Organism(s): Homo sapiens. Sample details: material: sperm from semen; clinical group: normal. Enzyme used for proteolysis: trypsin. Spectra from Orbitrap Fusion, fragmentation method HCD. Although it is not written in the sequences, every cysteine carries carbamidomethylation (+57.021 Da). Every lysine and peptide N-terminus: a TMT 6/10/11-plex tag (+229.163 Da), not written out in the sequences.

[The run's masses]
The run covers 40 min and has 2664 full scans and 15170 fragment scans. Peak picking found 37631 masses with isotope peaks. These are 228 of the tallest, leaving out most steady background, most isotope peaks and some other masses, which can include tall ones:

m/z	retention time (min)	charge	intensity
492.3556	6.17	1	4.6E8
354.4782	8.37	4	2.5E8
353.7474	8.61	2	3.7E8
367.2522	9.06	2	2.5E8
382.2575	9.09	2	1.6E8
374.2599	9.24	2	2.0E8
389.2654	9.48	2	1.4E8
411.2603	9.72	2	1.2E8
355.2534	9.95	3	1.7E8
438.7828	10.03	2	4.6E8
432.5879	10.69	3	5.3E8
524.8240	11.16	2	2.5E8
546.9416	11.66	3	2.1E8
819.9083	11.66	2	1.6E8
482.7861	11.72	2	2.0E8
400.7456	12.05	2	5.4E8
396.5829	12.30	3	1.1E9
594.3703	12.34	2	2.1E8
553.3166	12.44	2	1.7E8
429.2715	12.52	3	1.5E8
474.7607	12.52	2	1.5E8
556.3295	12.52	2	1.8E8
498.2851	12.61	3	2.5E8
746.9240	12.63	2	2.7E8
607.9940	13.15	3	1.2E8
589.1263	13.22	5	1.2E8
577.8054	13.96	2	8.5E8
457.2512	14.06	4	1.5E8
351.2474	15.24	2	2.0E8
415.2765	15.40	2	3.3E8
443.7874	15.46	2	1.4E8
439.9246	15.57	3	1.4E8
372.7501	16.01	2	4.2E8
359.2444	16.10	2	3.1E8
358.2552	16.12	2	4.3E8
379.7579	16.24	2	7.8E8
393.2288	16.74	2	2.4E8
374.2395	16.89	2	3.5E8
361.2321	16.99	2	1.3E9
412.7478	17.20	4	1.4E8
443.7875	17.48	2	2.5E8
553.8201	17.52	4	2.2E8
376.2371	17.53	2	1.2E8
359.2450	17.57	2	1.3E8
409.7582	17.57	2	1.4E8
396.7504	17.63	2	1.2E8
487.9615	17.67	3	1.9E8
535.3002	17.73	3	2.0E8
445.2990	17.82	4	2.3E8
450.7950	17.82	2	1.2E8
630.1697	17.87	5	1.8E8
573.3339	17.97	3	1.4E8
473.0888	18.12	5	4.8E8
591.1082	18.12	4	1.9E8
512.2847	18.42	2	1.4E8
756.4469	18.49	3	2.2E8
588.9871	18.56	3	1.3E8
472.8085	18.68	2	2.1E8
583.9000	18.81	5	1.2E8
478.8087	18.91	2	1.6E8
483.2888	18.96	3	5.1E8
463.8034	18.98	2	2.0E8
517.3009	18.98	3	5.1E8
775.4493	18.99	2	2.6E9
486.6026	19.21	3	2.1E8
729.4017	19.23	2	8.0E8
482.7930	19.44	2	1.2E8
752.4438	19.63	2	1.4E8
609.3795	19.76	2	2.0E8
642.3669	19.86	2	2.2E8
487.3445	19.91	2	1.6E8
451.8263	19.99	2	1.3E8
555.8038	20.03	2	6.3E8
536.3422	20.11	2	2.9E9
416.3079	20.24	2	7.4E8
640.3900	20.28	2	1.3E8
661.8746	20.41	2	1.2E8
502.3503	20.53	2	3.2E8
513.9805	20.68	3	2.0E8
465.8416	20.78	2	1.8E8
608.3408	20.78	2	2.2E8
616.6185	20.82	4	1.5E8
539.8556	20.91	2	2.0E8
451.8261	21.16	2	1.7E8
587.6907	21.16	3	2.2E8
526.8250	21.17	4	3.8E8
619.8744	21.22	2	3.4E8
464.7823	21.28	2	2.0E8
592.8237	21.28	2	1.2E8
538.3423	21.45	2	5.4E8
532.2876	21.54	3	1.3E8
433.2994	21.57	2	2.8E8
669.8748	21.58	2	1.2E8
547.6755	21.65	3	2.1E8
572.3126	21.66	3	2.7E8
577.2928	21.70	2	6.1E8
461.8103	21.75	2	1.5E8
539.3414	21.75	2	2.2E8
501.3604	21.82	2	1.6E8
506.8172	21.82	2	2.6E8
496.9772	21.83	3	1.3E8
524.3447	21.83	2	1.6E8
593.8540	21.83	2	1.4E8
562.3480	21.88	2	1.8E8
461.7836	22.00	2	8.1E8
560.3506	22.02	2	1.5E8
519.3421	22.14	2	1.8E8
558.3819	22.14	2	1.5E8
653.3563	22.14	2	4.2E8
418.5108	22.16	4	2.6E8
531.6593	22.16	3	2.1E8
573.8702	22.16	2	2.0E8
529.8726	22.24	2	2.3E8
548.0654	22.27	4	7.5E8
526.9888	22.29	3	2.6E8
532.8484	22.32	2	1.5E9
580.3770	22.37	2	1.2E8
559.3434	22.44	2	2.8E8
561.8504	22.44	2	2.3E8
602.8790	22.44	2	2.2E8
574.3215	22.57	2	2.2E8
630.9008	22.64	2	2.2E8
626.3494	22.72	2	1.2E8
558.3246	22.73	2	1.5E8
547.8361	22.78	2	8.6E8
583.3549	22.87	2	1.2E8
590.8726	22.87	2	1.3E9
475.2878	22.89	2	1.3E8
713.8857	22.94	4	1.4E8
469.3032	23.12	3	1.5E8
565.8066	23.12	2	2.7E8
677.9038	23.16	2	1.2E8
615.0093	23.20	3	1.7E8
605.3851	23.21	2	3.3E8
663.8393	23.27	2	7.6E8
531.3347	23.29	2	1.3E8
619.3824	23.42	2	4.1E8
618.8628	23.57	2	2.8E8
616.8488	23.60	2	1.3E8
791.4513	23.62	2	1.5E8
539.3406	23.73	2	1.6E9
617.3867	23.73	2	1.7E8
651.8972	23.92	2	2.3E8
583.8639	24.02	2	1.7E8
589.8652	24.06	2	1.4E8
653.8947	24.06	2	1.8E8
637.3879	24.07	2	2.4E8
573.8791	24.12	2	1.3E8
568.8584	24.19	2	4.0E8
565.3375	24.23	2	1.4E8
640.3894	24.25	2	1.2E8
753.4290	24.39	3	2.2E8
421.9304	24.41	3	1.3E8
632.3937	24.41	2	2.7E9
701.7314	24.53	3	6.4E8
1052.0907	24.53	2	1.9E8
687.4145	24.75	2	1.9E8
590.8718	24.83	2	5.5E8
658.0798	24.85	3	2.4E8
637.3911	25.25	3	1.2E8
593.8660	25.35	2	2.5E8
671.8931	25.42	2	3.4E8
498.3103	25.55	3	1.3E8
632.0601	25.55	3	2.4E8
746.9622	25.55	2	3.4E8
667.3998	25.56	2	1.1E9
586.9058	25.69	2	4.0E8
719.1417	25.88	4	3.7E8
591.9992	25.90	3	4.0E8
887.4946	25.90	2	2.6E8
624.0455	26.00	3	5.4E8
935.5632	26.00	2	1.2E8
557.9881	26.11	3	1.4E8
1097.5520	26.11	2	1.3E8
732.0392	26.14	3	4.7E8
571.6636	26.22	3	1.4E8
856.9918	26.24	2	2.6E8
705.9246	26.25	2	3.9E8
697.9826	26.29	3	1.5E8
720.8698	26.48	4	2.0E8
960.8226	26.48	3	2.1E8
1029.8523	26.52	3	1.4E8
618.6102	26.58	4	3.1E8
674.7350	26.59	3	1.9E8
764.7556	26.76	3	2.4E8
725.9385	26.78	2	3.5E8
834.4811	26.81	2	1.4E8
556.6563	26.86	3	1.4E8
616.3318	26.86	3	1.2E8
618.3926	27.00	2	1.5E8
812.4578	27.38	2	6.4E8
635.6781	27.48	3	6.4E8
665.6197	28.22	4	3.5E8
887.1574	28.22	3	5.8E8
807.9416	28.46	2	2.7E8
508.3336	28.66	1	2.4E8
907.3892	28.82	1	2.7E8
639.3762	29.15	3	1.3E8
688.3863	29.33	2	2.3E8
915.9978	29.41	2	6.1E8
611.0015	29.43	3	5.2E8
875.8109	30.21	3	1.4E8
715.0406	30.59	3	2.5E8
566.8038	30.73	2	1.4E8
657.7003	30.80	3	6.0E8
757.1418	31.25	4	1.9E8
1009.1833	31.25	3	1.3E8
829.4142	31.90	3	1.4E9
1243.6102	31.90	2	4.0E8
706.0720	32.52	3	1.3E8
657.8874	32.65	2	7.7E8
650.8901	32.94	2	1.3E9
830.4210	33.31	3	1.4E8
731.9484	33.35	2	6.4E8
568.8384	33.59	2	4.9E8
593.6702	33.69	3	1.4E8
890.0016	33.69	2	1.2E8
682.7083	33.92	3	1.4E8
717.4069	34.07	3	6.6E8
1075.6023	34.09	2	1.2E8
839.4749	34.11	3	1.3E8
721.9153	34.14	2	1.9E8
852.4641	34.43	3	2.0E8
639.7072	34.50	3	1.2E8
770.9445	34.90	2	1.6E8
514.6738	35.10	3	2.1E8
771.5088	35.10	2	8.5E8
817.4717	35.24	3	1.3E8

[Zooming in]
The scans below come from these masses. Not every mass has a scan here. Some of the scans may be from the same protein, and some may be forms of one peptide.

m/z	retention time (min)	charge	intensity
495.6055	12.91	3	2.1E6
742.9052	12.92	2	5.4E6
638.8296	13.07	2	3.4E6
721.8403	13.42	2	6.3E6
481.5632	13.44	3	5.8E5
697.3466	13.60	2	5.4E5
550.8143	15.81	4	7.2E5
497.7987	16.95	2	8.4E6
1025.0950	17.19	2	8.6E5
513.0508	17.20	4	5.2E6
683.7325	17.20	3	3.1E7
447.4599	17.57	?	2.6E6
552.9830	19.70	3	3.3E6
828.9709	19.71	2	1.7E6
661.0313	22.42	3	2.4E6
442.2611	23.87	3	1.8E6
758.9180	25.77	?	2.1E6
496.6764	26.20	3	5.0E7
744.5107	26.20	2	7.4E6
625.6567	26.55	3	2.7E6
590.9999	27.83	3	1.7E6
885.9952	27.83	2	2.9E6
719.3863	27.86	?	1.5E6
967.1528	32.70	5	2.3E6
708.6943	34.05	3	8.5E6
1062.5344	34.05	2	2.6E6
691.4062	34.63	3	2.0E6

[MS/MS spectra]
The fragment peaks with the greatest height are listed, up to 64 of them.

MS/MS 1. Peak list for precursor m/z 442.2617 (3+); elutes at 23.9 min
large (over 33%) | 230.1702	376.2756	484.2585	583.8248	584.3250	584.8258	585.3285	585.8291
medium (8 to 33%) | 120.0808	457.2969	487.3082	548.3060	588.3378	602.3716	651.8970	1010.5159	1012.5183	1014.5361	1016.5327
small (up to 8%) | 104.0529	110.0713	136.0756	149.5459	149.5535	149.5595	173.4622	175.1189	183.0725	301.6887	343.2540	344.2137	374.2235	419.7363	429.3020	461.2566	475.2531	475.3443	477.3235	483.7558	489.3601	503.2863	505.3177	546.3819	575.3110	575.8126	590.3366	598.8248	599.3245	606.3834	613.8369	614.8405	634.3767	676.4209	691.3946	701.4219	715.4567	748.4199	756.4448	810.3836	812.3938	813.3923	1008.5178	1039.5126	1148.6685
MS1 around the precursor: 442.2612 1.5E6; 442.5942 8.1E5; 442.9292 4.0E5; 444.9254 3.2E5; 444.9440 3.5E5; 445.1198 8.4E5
Interpreted peaks: no assignments
Proposed peptide: unknown

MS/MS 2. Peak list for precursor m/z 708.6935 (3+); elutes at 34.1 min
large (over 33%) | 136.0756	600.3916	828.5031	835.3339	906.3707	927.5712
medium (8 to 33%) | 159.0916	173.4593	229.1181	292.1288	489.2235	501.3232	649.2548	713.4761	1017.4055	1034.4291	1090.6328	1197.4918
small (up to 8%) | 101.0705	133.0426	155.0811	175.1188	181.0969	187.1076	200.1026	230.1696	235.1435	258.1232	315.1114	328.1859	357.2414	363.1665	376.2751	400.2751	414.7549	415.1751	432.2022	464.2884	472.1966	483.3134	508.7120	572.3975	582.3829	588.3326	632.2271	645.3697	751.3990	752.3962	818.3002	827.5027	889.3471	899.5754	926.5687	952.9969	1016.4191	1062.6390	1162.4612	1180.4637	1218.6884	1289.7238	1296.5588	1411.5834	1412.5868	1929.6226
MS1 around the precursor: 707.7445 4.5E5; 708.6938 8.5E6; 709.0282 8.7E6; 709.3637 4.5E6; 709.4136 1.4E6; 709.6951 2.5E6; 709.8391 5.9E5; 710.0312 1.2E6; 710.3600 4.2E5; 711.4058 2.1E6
Interpreted peaks:
m/z 175.1188: y1 +R
m/z 432.2022: y3 +PC
m/z 489.2235: y4 +G
m/z 649.2548: y5 +C
m/z 835.3339: y6 +W
m/z 906.3707: y7 +A
m/z 1034.4291: y8 +Q
m/z 1197.4918: y9 +Y
m/z 1296.5588: y10 +V
m/z 1411.5834: y11 +D
m/z 400.2751: b2 +GL
m/z 501.3232: b3 +T
m/z 600.3916: b4 +V
m/z 713.4761: b5 +I
m/z 828.5031: b6 +D
m/z 927.5712: b7 +V
m/z 1090.6328: b8 +Y
m/z 1218.6884: b9 +Q
m/z 1289.7238: b10 +A
m/z 415.1751: y3-NH3
m/z 472.1966: y4-NH3
m/z 632.2271: y5-NH3
m/z 818.3002: y6-NH3
m/z 889.3471: y7-NH3
m/z 1017.4055: y8-NH3
m/z 1180.4637: y9-NH3
m/z 483.3134: b3-H2O
m/z 582.3829: b4-H2O
m/z 572.3975: a4
m/z 899.5754: a7
m/z 1062.6390: a8
m/z 155.0811: int GP
m/z 200.1026: int QA
m/z 229.1181: int ID
m/z 258.1232: int AW
m/z 292.1288: int YQ
m/z 315.1114: int CGP
m/z 328.1859: int VID
m/z 363.1665: int YQA
m/z 101.0705: immonium Q
m/z 133.0426: immonium C(cam)
m/z 136.0756: immonium Y
m/z 159.0916: immonium W
m/z 230.1696: tag ion
m/z 1412.5868: y11 M+1
Proposed peptide: GLTVIDVYQAWCGPCR 99%
Source protein: Thioredoxin domain-containing protein 3 (NME8, Q8N427)

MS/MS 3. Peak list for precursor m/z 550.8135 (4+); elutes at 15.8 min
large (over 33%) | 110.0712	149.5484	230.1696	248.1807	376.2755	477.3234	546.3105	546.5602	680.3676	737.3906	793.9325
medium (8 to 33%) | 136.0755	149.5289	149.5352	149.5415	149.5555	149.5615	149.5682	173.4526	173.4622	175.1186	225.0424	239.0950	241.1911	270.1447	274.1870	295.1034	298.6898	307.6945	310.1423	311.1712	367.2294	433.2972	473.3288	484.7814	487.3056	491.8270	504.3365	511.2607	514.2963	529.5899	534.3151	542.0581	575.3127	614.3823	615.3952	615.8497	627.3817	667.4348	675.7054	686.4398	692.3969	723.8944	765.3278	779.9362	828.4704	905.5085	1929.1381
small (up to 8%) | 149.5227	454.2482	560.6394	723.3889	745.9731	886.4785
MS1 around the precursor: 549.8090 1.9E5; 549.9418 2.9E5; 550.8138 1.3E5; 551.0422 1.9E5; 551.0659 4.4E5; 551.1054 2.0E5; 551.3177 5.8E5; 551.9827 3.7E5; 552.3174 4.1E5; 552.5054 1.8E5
Interpreted peaks:
m/z 376.2755: y1 +K
m/z 477.3234: y2 +T
m/z 614.3823: y3 +H
m/z 307.6945: y3²⁺
m/z 367.2294: b1 +H
m/z 484.7814: b4²⁺ +KED
m/z 534.3151: b5²⁺ +V
m/z 615.8497: b6²⁺ +Y
m/z 680.3676: b7²⁺ +E
m/z 737.3906: b8²⁺ +N
m/z 793.9325: b9²⁺ +L
m/z 575.3127: b10³⁺ +H
m/z 298.6898: y3-H2O²⁺
m/z 546.3105: parent-H2O⁴⁺
m/z 546.5602: parent-NH3⁴⁺
m/z 487.3056: int KE
m/z 110.0712: immonium H
m/z 136.0755: immonium Y
m/z 230.1696: tag ion
Proposed peptide: HKEDVYENLHTK 99%
Source protein: Tyrosine-protein phosphatase non-receptor type 6 (PTPN6, P29350)

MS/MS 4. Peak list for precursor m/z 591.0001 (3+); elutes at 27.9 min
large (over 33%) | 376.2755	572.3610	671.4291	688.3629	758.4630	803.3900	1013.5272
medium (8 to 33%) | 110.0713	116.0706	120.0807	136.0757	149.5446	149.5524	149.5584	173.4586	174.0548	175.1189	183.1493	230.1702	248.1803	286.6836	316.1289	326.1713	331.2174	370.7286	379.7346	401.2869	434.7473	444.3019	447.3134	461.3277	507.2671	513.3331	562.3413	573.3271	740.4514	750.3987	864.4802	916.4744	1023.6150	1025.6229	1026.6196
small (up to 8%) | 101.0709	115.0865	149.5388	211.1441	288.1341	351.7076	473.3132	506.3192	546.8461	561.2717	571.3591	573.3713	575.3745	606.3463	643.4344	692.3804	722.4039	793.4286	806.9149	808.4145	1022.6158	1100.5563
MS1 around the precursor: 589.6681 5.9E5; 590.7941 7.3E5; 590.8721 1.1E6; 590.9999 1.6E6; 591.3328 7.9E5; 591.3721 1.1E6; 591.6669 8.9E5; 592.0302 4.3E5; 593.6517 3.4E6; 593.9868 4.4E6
Interpreted peaks:
m/z 175.1189: y1 +R
m/z 401.2869: y3 +LI
m/z 688.3629: y6 +N(+0.98)GD
m/z 803.3900: y7 +D
m/z 916.4744: y8 +L
m/z 1013.5272: y9 +P
m/z 507.2671: y9²⁺
m/z 1100.5563: y10 +S
m/z 331.2174: b1 +T
m/z 444.3019: b2 +L
m/z 572.3610: b3 +Q
m/z 671.4291: b4 +V
m/z 758.4630: b5 +S
m/z 740.4514: b5-H2O
m/z 643.4344: a4
m/z 183.1493: int PL-CO
m/z 211.1441: int PL
m/z 326.1713: int PLD
m/z 101.0709: immonium Q
m/z 230.1702: tag ion
Proposed peptide: TLQVSPLDN(+0.98)GDLIR 99%
Source protein: Tyrosine-protein phosphatase non-receptor type 6 (PTPN6, P29350)

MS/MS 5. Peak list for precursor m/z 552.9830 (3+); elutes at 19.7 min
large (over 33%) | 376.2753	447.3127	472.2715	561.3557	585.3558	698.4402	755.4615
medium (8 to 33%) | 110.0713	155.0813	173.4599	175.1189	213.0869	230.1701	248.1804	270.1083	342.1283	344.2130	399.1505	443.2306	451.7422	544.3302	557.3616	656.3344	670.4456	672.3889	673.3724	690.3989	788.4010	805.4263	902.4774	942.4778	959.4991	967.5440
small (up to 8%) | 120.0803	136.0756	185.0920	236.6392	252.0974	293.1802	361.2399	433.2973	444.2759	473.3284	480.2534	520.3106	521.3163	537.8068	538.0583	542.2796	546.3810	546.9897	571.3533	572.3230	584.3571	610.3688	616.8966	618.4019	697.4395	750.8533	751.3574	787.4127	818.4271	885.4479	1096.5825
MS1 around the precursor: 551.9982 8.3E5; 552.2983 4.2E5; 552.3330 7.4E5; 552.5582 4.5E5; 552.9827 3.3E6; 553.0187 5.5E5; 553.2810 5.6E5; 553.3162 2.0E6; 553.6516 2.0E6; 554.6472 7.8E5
Interpreted peaks:
m/z 376.2753: y1 +K
m/z 447.3127: y2 +A
m/z 561.3557: y3 +N
m/z 690.3989: y4 +E
m/z 805.4263: y5 +D
m/z 902.4774: y6 +P
m/z 451.7422: y6²⁺
m/z 959.4991: y7 +G
m/z 480.2534: y7²⁺
m/z 344.2130: b1 +N
m/z 472.2715: b2 +Q
m/z 585.3558: b3 +L
m/z 698.4402: b4 +L
m/z 755.4615: b5 +G
m/z 967.5440: b7 +PD
m/z 1096.5825: b8 +E
m/z 544.3302: y3-NH3
m/z 672.3889: y4-H2O
m/z 673.3724: y4-NH3
m/z 787.4127: y5-H2O
m/z 788.4010: y5-NH3
m/z 885.4479: y6-NH3
m/z 443.2306: y6-NH3²⁺
m/z 942.4778: y7-NH3
m/z 444.2759: a2
m/z 557.3616: a3
m/z 670.4456: a4
m/z 155.0813: int GP
m/z 185.0920: int PD-CO
m/z 213.0869: int PD
m/z 270.1083: int GPD
m/z 342.1283: int PDE
m/z 399.1505: int GPDE
m/z 230.1701: tag ion
Proposed peptide: NQLLGPDENAK 99%
Source protein: Tyrosine-protein phosphatase non-receptor type 6 (PTPN6, P29350)

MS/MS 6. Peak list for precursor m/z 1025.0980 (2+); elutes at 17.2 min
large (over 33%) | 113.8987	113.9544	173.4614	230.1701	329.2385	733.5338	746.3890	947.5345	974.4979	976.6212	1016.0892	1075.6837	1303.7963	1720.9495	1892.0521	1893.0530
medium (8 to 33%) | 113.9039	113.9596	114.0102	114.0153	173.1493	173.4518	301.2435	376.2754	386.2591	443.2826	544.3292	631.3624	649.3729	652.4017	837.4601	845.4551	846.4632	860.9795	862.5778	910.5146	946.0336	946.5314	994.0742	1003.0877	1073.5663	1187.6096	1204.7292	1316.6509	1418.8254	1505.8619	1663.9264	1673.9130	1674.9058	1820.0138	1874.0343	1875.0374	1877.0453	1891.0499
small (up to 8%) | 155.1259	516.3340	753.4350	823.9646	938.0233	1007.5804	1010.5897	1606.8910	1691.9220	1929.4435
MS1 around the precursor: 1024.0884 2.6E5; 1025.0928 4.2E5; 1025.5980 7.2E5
Interpreted peaks:
m/z 376.2754: y1 +K
m/z 733.5338: y2 +K
m/z 862.5778: y3 +E
m/z 976.6212: y4 +N
m/z 1075.6837: y5 +V
m/z 1204.7292: y6 +E
m/z 1303.7963: y7 +V
m/z 652.4017: y7²⁺
m/z 1418.8254: y8 +D
m/z 1505.8619: y9 +S
m/z 753.4350: y9²⁺
m/z 1606.8910: y10 +T
m/z 1663.9264: y11 +G
m/z 1720.9495: y12 +G
m/z 860.9795: y12²⁺
m/z 329.2385: b1 +V
m/z 386.2591: b2 +G
m/z 443.2826: b3 +G
m/z 544.3292: b4 +T
m/z 631.3624: b5 +S
m/z 746.3890: b6 +D
m/z 845.4551: b7 +V
m/z 974.4979: b8 +E
m/z 1073.5663: b9 +V
m/z 1187.6096: b10 +N
m/z 1316.6509: b11 +E
m/z 1673.9130: b12 +K
m/z 837.4601: b12²⁺
m/z 301.2435: a1
m/z 516.3340: a4
m/z 1016.0892: parent-H2O²⁺
m/z 230.1701: tag ion
m/z 846.4632: b7 M+1
m/z 1674.9058: b12 M+1
Proposed peptide: VGGTSDVEVNEKK 99%
Source protein: 60 kDa heat shock protein, mitochondrial (HSPD1, P10809)

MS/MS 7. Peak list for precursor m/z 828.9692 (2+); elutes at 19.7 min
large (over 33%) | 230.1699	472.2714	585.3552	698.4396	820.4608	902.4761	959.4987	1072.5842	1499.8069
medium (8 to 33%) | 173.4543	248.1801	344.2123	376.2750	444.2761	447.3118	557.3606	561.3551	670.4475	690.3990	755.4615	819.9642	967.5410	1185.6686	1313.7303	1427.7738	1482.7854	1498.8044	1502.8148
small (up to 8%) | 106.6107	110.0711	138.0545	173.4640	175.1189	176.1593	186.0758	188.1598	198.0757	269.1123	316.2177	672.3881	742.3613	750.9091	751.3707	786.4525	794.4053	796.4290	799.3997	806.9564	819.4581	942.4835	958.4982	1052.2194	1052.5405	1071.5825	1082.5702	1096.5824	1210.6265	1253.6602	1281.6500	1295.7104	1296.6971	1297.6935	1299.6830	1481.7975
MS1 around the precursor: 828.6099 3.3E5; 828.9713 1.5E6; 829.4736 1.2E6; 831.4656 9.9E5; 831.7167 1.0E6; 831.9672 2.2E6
Same neutral mass as scan 5, in a different charge state and at about the same time. Recurring here: scan 5's b7, b8, y1, y2, y3, y4, y6 and y7.
Interpreted peaks:
m/z 376.2750: y1 +K
m/z 447.3118: y2 +A
m/z 561.3551: y3 +N
m/z 690.3990: y4 +E
m/z 902.4761: y6 +PD
m/z 959.4987: y7 +G
m/z 1072.5842: y8 +L
m/z 1185.6686: y9 +L
m/z 1313.7303: y10 +Q
m/z 344.2123: b1 +N
m/z 472.2714: b2 +Q
m/z 585.3552: b3 +L
m/z 698.4396: b4 +L
m/z 755.4615: b5 +G
m/z 967.5410: b7 +PD
m/z 1096.5824: b8 +E
m/z 1210.6265: b9 +N
m/z 672.3881: y4-H2O
m/z 1295.7104: y10-H2O
m/z 1296.6971: y10-NH3
m/z 316.2177: a1
m/z 444.2761: a2
m/z 557.3606: a3
m/z 670.4475: a4
m/z 819.9642: parent-H2O²⁺
m/z 820.4608: parent-NH3²⁺
m/z 230.1699: tag ion
m/z 1297.6935: y10-NH3 M+1
Proposed peptide: NQLLGPDENAK 99%
Source protein: Tyrosine-protein phosphatase non-receptor type 6 (PTPN6, P29350)

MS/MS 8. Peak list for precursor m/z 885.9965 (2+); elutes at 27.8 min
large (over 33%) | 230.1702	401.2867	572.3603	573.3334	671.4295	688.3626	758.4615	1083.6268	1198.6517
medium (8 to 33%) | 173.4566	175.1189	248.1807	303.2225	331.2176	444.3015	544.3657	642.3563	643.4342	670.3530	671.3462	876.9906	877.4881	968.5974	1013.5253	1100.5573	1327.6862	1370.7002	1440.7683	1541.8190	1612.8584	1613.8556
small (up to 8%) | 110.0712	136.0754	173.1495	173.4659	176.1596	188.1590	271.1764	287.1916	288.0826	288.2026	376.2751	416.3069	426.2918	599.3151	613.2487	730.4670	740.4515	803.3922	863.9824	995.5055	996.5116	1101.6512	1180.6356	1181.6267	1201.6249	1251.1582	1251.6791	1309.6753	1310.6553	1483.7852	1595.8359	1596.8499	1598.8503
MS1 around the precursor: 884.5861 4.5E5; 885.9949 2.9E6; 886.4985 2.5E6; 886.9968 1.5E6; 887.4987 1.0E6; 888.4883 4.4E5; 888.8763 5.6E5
Same neutral mass as scan 4, at another charge and at about the same time. Shared peaks include that scan's b4, b5, y1, y3, y6, y7, y9 and y10.
Interpreted peaks:
m/z 175.1189: y1 +R
m/z 288.2026: y2 +I
m/z 401.2867: y3 +L
m/z 573.3334: y5 +GD
m/z 688.3626: y6 +N(+0.98)
m/z 803.3922: y7 +D
m/z 1013.5253: y9 +PL
m/z 1100.5573: y10 +S
m/z 1327.6862: y12 +QV
m/z 1440.7683: y13 +L
m/z 331.2176: b1 +T
m/z 444.3015: b2 +L
m/z 572.3603: b3 +Q
m/z 671.4295: b4 +V
m/z 758.4615: b5 +S
m/z 968.5974: b7 +PL
m/z 1083.6268: b8 +D
m/z 1198.6517: b9 +N(+0.98)
m/z 1370.7002: b11 +GD
m/z 1483.7852: b12 +L
m/z 271.1764: y2-NH3
m/z 670.3530: y6-H2O
m/z 1309.6753: y12-H2O
m/z 1310.6553: y12-NH3
m/z 426.2918: b2-H2O
m/z 740.4515: b5-H2O
m/z 1180.6356: b9-H2O
m/z 1181.6267: b9-NH3
m/z 303.2225: a1
m/z 416.3069: a2
m/z 544.3657: a3
m/z 643.4342: a4
m/z 730.4670: a5
m/z 876.9906: parent-H2O²⁺
m/z 877.4881: parent-NH3²⁺
m/z 288.0826: int DN(+0.98)G
m/z 613.2487: int PLDN(+0.98)GD
m/z 230.1702: tag ion
Proposed peptide: TLQVSPLDN(+0.98)GDLIR 99%
Source protein: Tyrosine-protein phosphatase non-receptor type 6 (PTPN6, P29350)

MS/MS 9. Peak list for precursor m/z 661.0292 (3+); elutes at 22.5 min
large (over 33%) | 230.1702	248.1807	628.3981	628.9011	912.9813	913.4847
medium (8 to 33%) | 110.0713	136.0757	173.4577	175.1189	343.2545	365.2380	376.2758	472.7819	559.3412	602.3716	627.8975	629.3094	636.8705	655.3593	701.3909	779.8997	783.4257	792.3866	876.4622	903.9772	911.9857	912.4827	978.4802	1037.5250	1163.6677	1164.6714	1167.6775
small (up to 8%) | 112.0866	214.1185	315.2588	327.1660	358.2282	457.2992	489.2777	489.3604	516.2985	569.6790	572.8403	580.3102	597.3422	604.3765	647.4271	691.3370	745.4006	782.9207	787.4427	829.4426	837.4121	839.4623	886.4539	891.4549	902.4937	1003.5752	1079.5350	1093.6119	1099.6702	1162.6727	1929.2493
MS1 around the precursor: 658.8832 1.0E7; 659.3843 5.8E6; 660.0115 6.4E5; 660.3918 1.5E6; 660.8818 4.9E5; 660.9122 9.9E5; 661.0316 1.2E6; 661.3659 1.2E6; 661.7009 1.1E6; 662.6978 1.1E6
Interpreted peaks:
m/z 175.1189: y1 +R
m/z 580.3102: y4 +YLE
m/z 837.4121: y6 +QE
m/z 1037.5250: y8 +SL
m/z 472.7819: b4²⁺
m/z 516.2985: b5²⁺ +S
m/z 572.8403: b6²⁺ +L
m/z 636.8705: b7²⁺ +Q
m/z 701.3909: b8²⁺ +E
m/z 782.9207: b9²⁺ +Y
m/z 839.4623: b10²⁺ +L
m/z 903.9772: b11²⁺ +E
m/z 691.3370: y5-H2O
m/z 655.3593: parent-NH3³⁺
m/z 112.0866: immonium R-NH3
m/z 136.0757: immonium Y
m/z 230.1702: tag ion
m/z 783.4257: b9²⁺ M+1
Proposed peptide: NKQDSLQEYLER 99%
Source protein: Thioredoxin domain-containing protein 3 (NME8, Q8N427)

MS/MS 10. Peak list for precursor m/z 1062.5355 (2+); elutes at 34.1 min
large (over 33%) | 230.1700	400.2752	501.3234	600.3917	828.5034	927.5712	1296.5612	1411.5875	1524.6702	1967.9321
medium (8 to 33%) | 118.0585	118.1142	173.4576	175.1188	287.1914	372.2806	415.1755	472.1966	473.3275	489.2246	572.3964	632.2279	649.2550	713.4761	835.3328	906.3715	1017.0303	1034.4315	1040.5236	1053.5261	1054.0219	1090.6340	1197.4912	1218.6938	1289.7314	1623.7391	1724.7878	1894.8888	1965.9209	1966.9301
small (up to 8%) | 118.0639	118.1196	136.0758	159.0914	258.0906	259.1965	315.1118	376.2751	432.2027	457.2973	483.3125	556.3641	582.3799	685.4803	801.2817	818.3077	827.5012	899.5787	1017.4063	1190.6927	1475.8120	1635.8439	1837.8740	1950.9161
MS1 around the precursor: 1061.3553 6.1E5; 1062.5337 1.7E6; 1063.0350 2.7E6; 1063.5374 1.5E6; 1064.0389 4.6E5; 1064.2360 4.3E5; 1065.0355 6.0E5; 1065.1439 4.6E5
Same neutral mass as scan 2, at another charge and at about the same time. Recurring here: scan 2's y4, y5, y6, y7, y8, y9, y10 and y11.
Interpreted peaks:
m/z 175.1188: y1 +R
m/z 432.2027: y3 +PC
m/z 489.2246: y4 +G
m/z 649.2550: y5 +C
m/z 835.3328: y6 +W
m/z 906.3715: y7 +A
m/z 1034.4315: y8 +Q
m/z 1197.4912: y9 +Y
m/z 1296.5612: y10 +V
m/z 1411.5875: y11 +D
m/z 1524.6702: y12 +I
m/z 1623.7391: y13 +V
m/z 1724.7878: y14 +T
m/z 1837.8740: y15 +L
m/z 287.1914: b1 +G
m/z 400.2752: b2 +L
m/z 501.3234: b3 +T
m/z 600.3917: b4 +V
m/z 713.4761: b5 +I
m/z 828.5034: b6 +D
m/z 927.5712: b7 +V
m/z 1090.6340: b8 +Y
m/z 1218.6938: b9 +Q
m/z 1289.7314: b10 +A
m/z 1475.8120: b11 +W
m/z 1635.8439: b12 +C
m/z 415.1755: y3-NH3
m/z 472.1966: y4-NH3
m/z 632.2279: y5-NH3
m/z 818.3077: y6-NH3
m/z 1017.4063: y8-NH3
m/z 483.3125: b3-H2O
m/z 582.3799: b4-H2O
m/z 259.1965: a1
m/z 372.2806: a2
m/z 473.3275: a3
m/z 572.3964: a4
m/z 685.4803: a5
m/z 899.5787: a7
m/z 1190.6927: a9
m/z 1053.5261: parent-H2O²⁺
m/z 1054.0219: parent-NH3²⁺
m/z 258.0906: int PC
m/z 315.1118: int CGP
m/z 136.0758: immonium Y
m/z 159.0914: immonium W
m/z 230.1700: tag ion
Proposed peptide: GLTVIDVYQAWCGPCR 99%
Source protein: Thioredoxin domain-containing protein 3 (NME8, Q8N427)

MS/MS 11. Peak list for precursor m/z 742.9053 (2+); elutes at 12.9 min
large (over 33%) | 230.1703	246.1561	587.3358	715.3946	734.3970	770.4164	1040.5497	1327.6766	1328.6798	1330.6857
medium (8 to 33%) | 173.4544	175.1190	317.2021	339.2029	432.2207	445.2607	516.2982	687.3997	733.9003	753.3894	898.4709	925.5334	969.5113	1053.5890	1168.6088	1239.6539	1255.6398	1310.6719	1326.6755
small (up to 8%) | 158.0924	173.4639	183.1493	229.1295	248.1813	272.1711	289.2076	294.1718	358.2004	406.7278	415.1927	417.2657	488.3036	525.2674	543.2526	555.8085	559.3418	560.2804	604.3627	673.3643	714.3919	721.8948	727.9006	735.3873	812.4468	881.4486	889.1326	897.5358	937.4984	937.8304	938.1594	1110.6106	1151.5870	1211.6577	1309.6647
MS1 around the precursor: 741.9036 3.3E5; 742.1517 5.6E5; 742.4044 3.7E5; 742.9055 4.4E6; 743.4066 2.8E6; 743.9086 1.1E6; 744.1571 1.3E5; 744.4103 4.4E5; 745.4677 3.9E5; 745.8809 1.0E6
Interpreted peaks:
m/z 175.1190: y1 +R
m/z 246.1561: y2 +A
m/z 432.2207: y4 +GE
m/z 560.2804: y5 +Q
m/z 673.3643: y6 +L
m/z 770.4164: y7 +P
m/z 898.4709: y8 +Q
m/z 969.5113: y9 +A
m/z 1040.5497: y10 +A
m/z 1168.6088: y11 +Q
m/z 317.2021: b1 +S
m/z 445.2607: b2 +Q
m/z 516.2982: b3 +A
m/z 587.3358: b4 +A
m/z 715.3946: b5 +Q
m/z 812.4468: b6 +P
m/z 925.5334: b7 +L
m/z 1053.5890: b8 +Q
m/z 1110.6106: b9 +G
m/z 1239.6539: b10 +E
m/z 158.0924: y1-NH3
m/z 229.1295: y2-NH3
m/z 415.1927: y4-NH3
m/z 543.2526: y5-NH3
m/z 753.3894: y7-NH3
m/z 881.4486: y8-NH3
m/z 1151.5870: y11-NH3
m/z 289.2076: a1
m/z 417.2657: a2
m/z 488.3036: a3
m/z 559.3418: a4
m/z 687.3997: a5
m/z 897.5358: a7
m/z 1211.6577: a10
m/z 733.9003: parent-H2O²⁺
m/z 734.3970: parent-NH3²⁺
m/z 339.2029: int QPL
m/z 525.2674: int PLQGE
m/z 230.1703: tag ion
Proposed peptide: SQAAQPLQGEAR 99%
Source protein: Transmembrane protein 191B (TMEM191B, P0C7N4) (or a close relative)

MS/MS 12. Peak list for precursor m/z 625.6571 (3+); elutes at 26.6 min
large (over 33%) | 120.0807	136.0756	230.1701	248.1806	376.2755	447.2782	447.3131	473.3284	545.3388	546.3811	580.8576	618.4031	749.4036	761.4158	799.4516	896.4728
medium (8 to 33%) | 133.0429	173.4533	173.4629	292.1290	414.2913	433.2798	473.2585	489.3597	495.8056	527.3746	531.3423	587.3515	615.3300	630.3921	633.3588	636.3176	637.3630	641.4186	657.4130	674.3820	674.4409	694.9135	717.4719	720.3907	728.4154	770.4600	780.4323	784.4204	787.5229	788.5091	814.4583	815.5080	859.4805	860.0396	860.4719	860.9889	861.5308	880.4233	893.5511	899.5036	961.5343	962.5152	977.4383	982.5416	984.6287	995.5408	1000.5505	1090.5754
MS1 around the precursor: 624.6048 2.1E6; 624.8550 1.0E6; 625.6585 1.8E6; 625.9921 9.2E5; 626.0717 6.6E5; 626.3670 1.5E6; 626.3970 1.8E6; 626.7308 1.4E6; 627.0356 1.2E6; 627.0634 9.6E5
Interpreted peaks:
m/z 376.2755: y1 +K
m/z 473.3284: y2 +P
m/z 633.3588: y3 +C
m/z 720.3907: y4 +S
m/z 880.4233: y5 +C
m/z 473.2585: b2 +EN
m/z 636.3176: b3 +Y
m/z 749.4036: b4 +L
m/z 896.4728: b5 +F
m/z 995.5408: b6 +V
m/z 120.0807: immonium F
m/z 133.0429: immonium C(cam)
m/z 136.0756: immonium Y
m/z 230.1701: tag ion
Proposed peptide: ENYLFVCSCPK 99%
Source protein: Protein-lysine N-trimethyltransferase SMYD5 (SMYD5, Q6GMV2)
Probable co-eluting peptide: AQADLAYQLQVAK, charge 3, m/z 626.37; its peaks: y2 447.3131, y3 546.3811, b4 615.3300, y4 674.4409, b5 728.4154, y5 787.5229, b6 799.4516, b7 962.5152, b8 1090.5754

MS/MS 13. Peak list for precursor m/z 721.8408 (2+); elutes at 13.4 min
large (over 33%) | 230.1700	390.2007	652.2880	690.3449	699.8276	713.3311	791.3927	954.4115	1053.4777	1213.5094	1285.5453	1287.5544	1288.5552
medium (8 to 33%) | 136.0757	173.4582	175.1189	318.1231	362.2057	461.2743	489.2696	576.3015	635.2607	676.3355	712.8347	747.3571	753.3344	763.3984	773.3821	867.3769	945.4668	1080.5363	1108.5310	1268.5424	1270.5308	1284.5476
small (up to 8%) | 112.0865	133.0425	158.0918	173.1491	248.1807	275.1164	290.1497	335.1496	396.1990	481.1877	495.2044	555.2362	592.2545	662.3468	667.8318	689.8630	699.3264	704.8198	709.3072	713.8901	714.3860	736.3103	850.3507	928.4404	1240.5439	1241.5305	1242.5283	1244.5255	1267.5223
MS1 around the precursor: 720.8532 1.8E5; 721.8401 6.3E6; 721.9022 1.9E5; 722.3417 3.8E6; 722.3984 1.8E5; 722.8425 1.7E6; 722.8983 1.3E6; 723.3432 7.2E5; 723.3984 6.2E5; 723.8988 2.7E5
Interpreted peaks:
m/z 175.1189: y1 +R
m/z 335.1496: y2 +C
m/z 555.2362: y4 +GY
m/z 652.2880: y5 +P
m/z 753.3344: y6 +T
m/z 867.3769: y7 +N
m/z 954.4115: y8 +S
m/z 1053.4777: y9 +V
m/z 390.2007: b1 +C
m/z 489.2696: b2 +V
m/z 576.3015: b3 +S
m/z 690.3449: b4 +N
m/z 791.3927: b5 +T
m/z 945.4668: b7 +PG
m/z 1108.5310: b8 +Y
m/z 158.0918: y1-NH3
m/z 318.1231: y2-NH3
m/z 481.1877: y3-NH3
m/z 635.2607: y5-NH3
m/z 736.3103: y6-NH3
m/z 850.3507: y7-NH3
m/z 773.3821: b5-H2O
m/z 928.4404: b7-NH3
m/z 362.2057: a1
m/z 461.2743: a2
m/z 662.3468: a4
m/z 763.3984: a5
m/z 1080.5363: a8
m/z 712.8347: parent-H2O²⁺
m/z 713.3311: parent-NH3²⁺
m/z 112.0865: immonium R-NH3
m/z 133.0425: immonium C(cam)
m/z 136.0757: immonium Y
m/z 230.1700: tag ion
Proposed peptide: CVSNTPGYCR 99%
Source protein: Beta-defensin 132 (DEFB132, Q7Z7B7)

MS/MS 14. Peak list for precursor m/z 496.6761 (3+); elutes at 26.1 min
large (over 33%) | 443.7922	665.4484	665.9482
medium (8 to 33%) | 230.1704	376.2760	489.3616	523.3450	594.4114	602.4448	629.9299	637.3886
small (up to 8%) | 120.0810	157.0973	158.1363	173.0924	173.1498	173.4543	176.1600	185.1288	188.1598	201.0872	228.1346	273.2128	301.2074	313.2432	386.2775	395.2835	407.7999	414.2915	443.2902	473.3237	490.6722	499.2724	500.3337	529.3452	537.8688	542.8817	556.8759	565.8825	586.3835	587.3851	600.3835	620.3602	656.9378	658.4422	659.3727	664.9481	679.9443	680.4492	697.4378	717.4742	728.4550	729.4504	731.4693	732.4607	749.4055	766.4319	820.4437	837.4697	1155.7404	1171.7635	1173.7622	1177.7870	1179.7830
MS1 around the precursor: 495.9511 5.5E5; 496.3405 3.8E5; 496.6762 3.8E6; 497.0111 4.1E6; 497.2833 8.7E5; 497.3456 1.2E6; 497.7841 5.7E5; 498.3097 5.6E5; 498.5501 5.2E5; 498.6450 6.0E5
Interpreted peaks:
m/z 376.2760: y1 +K
m/z 489.3616: y2 +L
m/z 602.4448: y3 +L
m/z 717.4742: y4 +D
m/z 537.8688: y5²⁺ +K
m/z 594.4114: y6²⁺ +L
m/z 301.2074: b1 +A
m/z 414.2915: b2 +L
m/z 386.2775: b3²⁺ +K
m/z 443.7922: b4²⁺ +D
m/z 500.3337: b5²⁺ +L
m/z 556.8759: b6²⁺ +L
m/z 273.2128: a1
m/z 490.6722: parent-H2O³⁺
m/z 230.1704: tag ion
Proposed peptide: ALKDLLK 99%
Source protein: Prostaglandin reductase 1 (PTGR1, Q14914) (or a close relative)

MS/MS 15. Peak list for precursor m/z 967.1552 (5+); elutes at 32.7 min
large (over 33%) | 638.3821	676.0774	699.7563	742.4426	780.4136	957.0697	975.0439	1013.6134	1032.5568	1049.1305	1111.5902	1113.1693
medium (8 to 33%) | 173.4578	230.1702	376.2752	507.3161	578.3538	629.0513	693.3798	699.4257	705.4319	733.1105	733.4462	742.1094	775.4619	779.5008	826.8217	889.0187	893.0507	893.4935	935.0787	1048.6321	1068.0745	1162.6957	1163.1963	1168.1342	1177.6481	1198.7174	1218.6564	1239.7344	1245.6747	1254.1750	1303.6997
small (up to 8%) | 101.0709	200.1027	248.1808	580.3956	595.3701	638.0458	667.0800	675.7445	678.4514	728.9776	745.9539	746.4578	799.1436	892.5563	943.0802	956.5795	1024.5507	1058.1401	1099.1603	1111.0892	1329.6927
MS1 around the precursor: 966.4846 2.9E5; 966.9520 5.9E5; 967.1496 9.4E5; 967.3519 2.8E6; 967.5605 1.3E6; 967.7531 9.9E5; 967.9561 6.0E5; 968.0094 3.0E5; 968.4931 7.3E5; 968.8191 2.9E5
Interpreted peaks:
m/z 376.2752: y1 +K
m/z 507.3161: y2 +M
m/z 578.3538: y3 +A
m/z 693.3798: y4 +D
m/z 780.4136: y5 +S
m/z 893.4935: y6 +I
m/z 1177.6481: y9 +GNI
m/z 889.0187: y12²⁺ +KEI
m/z 975.0439: y14²⁺ +GD
m/z 1032.5568: y15²⁺ +N(+0.98)
m/z 1068.0745: y16²⁺ +A
m/z 1111.5902: y17²⁺ +S
m/z 1168.1342: y18²⁺ +I
m/z 1218.6564: y19²⁺ +T
m/z 1254.1750: y20²⁺ +A
m/z 1303.6997: y21²⁺ +V
m/z 580.3956: b4²⁺
m/z 678.4514: b6²⁺ +PV
m/z 728.9776: b7²⁺ +T
m/z 779.5008: b8²⁺ +T
m/z 892.5563: b10²⁺ +PE
m/z 595.3701: b10³⁺
m/z 957.0697: b11²⁺ +E
m/z 638.3821: b11³⁺
m/z 1013.6134: b12²⁺ +I
m/z 676.0774: b12³⁺
m/z 1049.1305: b13²⁺ +A
m/z 699.7563: b13³⁺
m/z 1113.1693: b14²⁺ +Q
m/z 742.4426: b14³⁺
m/z 1162.6957: b15²⁺ +V
m/z 775.4619: b15³⁺
m/z 799.1436: b16³⁺ +A
m/z 1239.7344: b17-H2O²⁺
m/z 200.1027: int AQ
m/z 101.0709: immonium Q
m/z 230.1702: tag ion
m/z 893.0507: b10²⁺ M+1
m/z 1163.1963: b15²⁺ M+1
Proposed peptide: KQSKPVTTPEEIAQVATISAN(+0.98)GDKEIGNIISDAMK at M+1 90%
Source protein: 60 kDa heat shock protein, mitochondrial (HSPD1, P10809)

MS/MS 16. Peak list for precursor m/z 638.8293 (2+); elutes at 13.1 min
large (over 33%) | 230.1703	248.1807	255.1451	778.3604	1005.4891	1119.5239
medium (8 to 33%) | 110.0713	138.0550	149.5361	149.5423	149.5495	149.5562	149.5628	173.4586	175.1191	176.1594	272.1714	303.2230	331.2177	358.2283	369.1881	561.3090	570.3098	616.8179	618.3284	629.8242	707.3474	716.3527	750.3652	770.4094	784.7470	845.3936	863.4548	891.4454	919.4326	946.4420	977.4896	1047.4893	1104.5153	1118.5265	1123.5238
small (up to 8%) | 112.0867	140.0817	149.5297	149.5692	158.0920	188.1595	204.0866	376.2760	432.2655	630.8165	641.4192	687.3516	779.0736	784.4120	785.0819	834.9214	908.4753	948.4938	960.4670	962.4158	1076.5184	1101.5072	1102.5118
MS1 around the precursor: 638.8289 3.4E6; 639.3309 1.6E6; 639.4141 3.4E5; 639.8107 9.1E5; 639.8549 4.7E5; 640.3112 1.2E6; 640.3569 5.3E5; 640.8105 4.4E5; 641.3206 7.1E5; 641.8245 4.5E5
Interpreted peaks:
m/z 175.1191: y1 +R
m/z 272.1714: y2 +P
m/z 716.3527: y6
m/z 845.3936: y7 +E
m/z 946.4420: y8 +T
m/z 331.2177: b1 +T
m/z 432.2655: b2 +T
m/z 561.3090: b3 +E
m/z 618.3284: b4 +G
m/z 778.3604: b5 +C
m/z 891.4454: b6 +L
m/z 1005.4891: b7 +N
m/z 158.0920: y1-NH3
m/z 255.1451: y2-NH3
m/z 369.1881: y3-NH3
m/z 303.2230: a1
m/z 750.3652: a5
m/z 863.4548: a6
m/z 977.4896: a7
m/z 629.8242: parent-H2O²⁺
m/z 112.0867: immonium R-NH3
m/z 230.1703: tag ion
Proposed peptide: TTEGCLNPR 99%
Source protein: Integrin beta-2 (ITGB2, P05107)

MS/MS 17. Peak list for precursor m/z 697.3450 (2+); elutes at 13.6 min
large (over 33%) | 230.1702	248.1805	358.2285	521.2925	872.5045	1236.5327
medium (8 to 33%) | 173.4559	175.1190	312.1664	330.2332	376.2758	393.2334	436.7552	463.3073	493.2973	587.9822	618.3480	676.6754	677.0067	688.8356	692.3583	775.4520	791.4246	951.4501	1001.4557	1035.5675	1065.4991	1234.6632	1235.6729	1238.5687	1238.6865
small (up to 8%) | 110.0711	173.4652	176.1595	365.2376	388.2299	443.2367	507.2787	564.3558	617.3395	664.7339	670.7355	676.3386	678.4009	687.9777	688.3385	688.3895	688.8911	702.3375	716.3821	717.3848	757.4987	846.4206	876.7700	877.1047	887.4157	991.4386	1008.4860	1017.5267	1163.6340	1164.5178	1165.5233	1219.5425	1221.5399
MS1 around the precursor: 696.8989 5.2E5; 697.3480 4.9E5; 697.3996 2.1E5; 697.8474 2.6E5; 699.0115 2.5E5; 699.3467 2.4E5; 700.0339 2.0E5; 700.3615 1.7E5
Interpreted peaks:
m/z 175.1190: y1 +R
m/z 443.2367: y5
m/z 702.3375: y7 +VC
m/z 887.4157: y9 +GQ
m/z 1001.4557: y10 +N
m/z 393.2334: b1 +Y
m/z 507.2787: b2 +N
m/z 692.3583: b4 +GQ
m/z 791.4246: b5 +V
m/z 951.4501: b6 +C
m/z 1008.4860: b7 +G
m/z 1065.4991: b8 +G
m/z 312.1664: y3-NH3
m/z 365.2376: a1
m/z 688.3385: parent-H2O²⁺
m/z 688.8356: parent-NH3²⁺
m/z 230.1702: tag ion
Proposed peptide: YNGQVCGGPGR 99%
Source protein: Integrin beta-2 (ITGB2, P05107)
Probable co-eluting peptide: QYPPNTSK, charge 2, m/z 696.90; its peaks: y1 376.2758, y2 463.3073, b2 521.2925, y3 564.3558, b3 618.3480, y4 678.4009, y5 775.4520, y6 872.5045, b7 1017.5267, y7 1035.5675

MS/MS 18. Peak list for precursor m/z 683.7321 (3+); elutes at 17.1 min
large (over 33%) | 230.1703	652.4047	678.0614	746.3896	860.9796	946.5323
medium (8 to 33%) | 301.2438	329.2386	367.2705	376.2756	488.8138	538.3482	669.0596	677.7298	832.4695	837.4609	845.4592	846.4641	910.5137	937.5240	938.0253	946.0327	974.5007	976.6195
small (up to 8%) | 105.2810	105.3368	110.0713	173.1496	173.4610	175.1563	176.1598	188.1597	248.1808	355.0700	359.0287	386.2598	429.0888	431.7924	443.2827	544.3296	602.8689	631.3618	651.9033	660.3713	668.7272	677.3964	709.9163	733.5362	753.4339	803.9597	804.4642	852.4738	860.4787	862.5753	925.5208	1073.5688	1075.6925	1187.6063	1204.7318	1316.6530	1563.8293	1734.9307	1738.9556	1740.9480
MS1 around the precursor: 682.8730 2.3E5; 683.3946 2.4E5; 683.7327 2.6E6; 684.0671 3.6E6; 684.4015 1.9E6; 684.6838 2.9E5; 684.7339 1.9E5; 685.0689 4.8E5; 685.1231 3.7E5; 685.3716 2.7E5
Same neutral mass as scan 6, at another charge and at about the same time. The peaks in common include scan 6's y2, y3, y4, y5, y6, y7²⁺, y9²⁺ and y12²⁺.
Interpreted peaks:
m/z 376.2756: y1 +K
m/z 733.5362: y2 +K
m/z 367.2705: y2²⁺
m/z 862.5753: y3 +E
m/z 431.7924: y3²⁺
m/z 976.6195: y4 +N
m/z 488.8138: y4²⁺
m/z 1075.6925: y5 +V
m/z 538.3482: y5²⁺
m/z 1204.7318: y6 +E
m/z 602.8689: y6²⁺
m/z 652.4047: y7²⁺ +V
m/z 709.9163: y8²⁺ +D
m/z 753.4339: y9²⁺ +S
m/z 803.9597: y10²⁺ +T
m/z 832.4695: y11²⁺ +G
m/z 860.9796: y12²⁺ +G
m/z 329.2386: b1 +V
m/z 386.2598: b2 +G
m/z 443.2827: b3 +G
m/z 544.3296: b4 +T
m/z 631.3618: b5 +S
m/z 746.3896: b6 +D
m/z 845.4592: b7 +V
m/z 974.5007: b8 +E
m/z 1073.5688: b9 +V
m/z 1187.6063: b10 +N
m/z 1316.6530: b11 +E
m/z 837.4609: b12²⁺ +K
m/z 852.4738: y12-NH3²⁺
m/z 301.2438: a1
m/z 677.7298: parent-H2O³⁺
m/z 678.0614: parent-NH3³⁺
m/z 230.1703: tag ion
m/z 804.4642: y10²⁺ M+1
Proposed peptide: VGGTSDVEVNEKK 99%
Source protein: 60 kDa heat shock protein, mitochondrial (HSPD1, P10809)

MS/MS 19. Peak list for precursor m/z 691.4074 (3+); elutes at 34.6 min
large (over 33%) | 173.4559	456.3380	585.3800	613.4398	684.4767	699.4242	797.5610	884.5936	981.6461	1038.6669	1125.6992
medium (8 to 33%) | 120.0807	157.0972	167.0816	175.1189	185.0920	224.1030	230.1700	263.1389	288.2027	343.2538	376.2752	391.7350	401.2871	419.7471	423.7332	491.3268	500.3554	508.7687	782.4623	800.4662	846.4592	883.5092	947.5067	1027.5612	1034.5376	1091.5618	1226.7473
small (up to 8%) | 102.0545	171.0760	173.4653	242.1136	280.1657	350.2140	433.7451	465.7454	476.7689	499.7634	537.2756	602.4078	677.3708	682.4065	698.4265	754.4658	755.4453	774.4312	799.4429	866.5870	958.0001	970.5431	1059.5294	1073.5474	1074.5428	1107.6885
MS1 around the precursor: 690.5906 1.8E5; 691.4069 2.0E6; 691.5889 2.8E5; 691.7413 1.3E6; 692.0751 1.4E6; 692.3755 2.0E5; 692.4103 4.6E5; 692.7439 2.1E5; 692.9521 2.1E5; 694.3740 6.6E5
Interpreted peaks:
m/z 175.1189: y1 +R
m/z 288.2027: y2 +L
m/z 401.2871: y3 +L
m/z 500.3554: y4 +V
m/z 613.4398: y5 +L
m/z 684.4767: y6 +A
m/z 797.5610: y7 +L
m/z 884.5936: y8 +S
m/z 981.6461: y9 +P
m/z 491.3268: y9²⁺
m/z 1038.6669: y10 +G
m/z 1125.6992: y11 +S
m/z 1226.7473: y12 +T
m/z 343.2538: b1 +L
m/z 456.3380: b2 +I
m/z 585.3800: b3 +E
m/z 699.4242: b4 +N
m/z 846.4592: b5 +M(+15.99)
m/z 947.5067: b6 +T
m/z 1034.5376: b7 +S
m/z 1091.5618: b8 +G
m/z 866.5870: y8-H2O
m/z 1107.6885: y11-H2O
m/z 782.4623: b5-CH4SO
m/z 883.5092: b6-CH4SO
m/z 970.5431: b7-CH4SO
m/z 1027.5612: b8-CH4SO
m/z 1073.5474: b8-H2O
m/z 1074.5428: b8-NH3
m/z 157.0972: int PS-CO
m/z 167.0816: int PS-H2O
m/z 185.0920: int PS
m/z 224.1030: int SGP-H2O
m/z 242.1136: int SGP
m/z 102.0545: immonium E
m/z 230.1700: tag ion
Proposed peptide: LIENM(+15.99)TSGPSLALVLLR 99%
Source protein: Thioredoxin domain-containing protein 3 (NME8, Q8N427)

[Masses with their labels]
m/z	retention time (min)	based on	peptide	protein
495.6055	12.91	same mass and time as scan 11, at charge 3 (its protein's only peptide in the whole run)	SQAAQPLQGEAR	TMEM191B (or a close relative) (rests on one peptide)
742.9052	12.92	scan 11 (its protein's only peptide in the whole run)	SQAAQPLQGEAR	TMEM191B (or a close relative) (rests on one peptide)
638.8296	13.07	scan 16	TTEGCLNPR	ITGB2
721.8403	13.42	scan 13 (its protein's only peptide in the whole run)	CVSNTPGYCR	DEFB132 (rests on one peptide)
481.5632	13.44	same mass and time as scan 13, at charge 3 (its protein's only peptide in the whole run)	CVSNTPGYCR	DEFB132 (rests on one peptide)
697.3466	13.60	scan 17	YNGQVCGGPGR	ITGB2
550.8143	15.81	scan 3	HKEDVYENLHTK	PTPN6
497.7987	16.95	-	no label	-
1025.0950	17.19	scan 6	VGGTSDVEVNEKK	HSPD1
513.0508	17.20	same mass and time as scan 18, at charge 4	VGGTSDVEVNEKK	HSPD1
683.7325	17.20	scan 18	VGGTSDVEVNEKK	HSPD1
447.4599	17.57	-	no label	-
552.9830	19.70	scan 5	NQLLGPDENAK	PTPN6
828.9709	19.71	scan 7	NQLLGPDENAK	PTPN6
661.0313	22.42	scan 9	NKQDSLQEYLER	NME8
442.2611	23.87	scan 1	no label	-
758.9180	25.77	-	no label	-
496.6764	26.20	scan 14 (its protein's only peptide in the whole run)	ALKDLLK	PTGR1 (or a close relative) (rests on one peptide)
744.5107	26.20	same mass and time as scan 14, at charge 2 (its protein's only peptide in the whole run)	ALKDLLK	PTGR1 (or a close relative) (rests on one peptide)
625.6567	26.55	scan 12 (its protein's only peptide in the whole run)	ENYLFVCSCPK	SMYD5 (rests on one peptide)
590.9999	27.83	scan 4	TLQVSPLDN(+0.98)GDLIR	PTPN6
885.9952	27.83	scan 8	TLQVSPLDN(+0.98)GDLIR	PTPN6
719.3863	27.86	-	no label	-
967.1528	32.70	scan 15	KQSKPVTTPEEIAQVATISAN(+0.98)GDKEIGNIISDAMK at M+1	HSPD1
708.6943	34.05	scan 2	GLTVIDVYQAWCGPCR	NME8
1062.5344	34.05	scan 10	GLTVIDVYQAWCGPCR	NME8
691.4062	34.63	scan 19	LIENM(+15.99)TSGPSLALVLLR	NME8

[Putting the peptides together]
- Scans 2, 9, 10 and 19: 3 peptides of Thioredoxin domain-containing protein 3 (NME8, Q8N427). These scans cover residues 28-43, 269-280 and 374-390 of its 588 residues.
- Scans 3, 4, 5, 7 and 8: 3 peptides of Tyrosine-protein phosphatase non-receptor type 6 (PTPN6, P29350). These scans cover residues 309-319, 394-407 and 559-570 of its 595 residues.
- Scans 6, 15 and 18: 2 peptides of 60 kDa heat shock protein, mitochondrial (HSPD1, P10809). These scans cover residues 157-191 and 406-418 of its 573 residues.
- Scans 16 and 17: 2 peptides of Integrin beta-2 (ITGB2, P05107). These scans cover residues 544-554 and 578-586 of its 769 residues.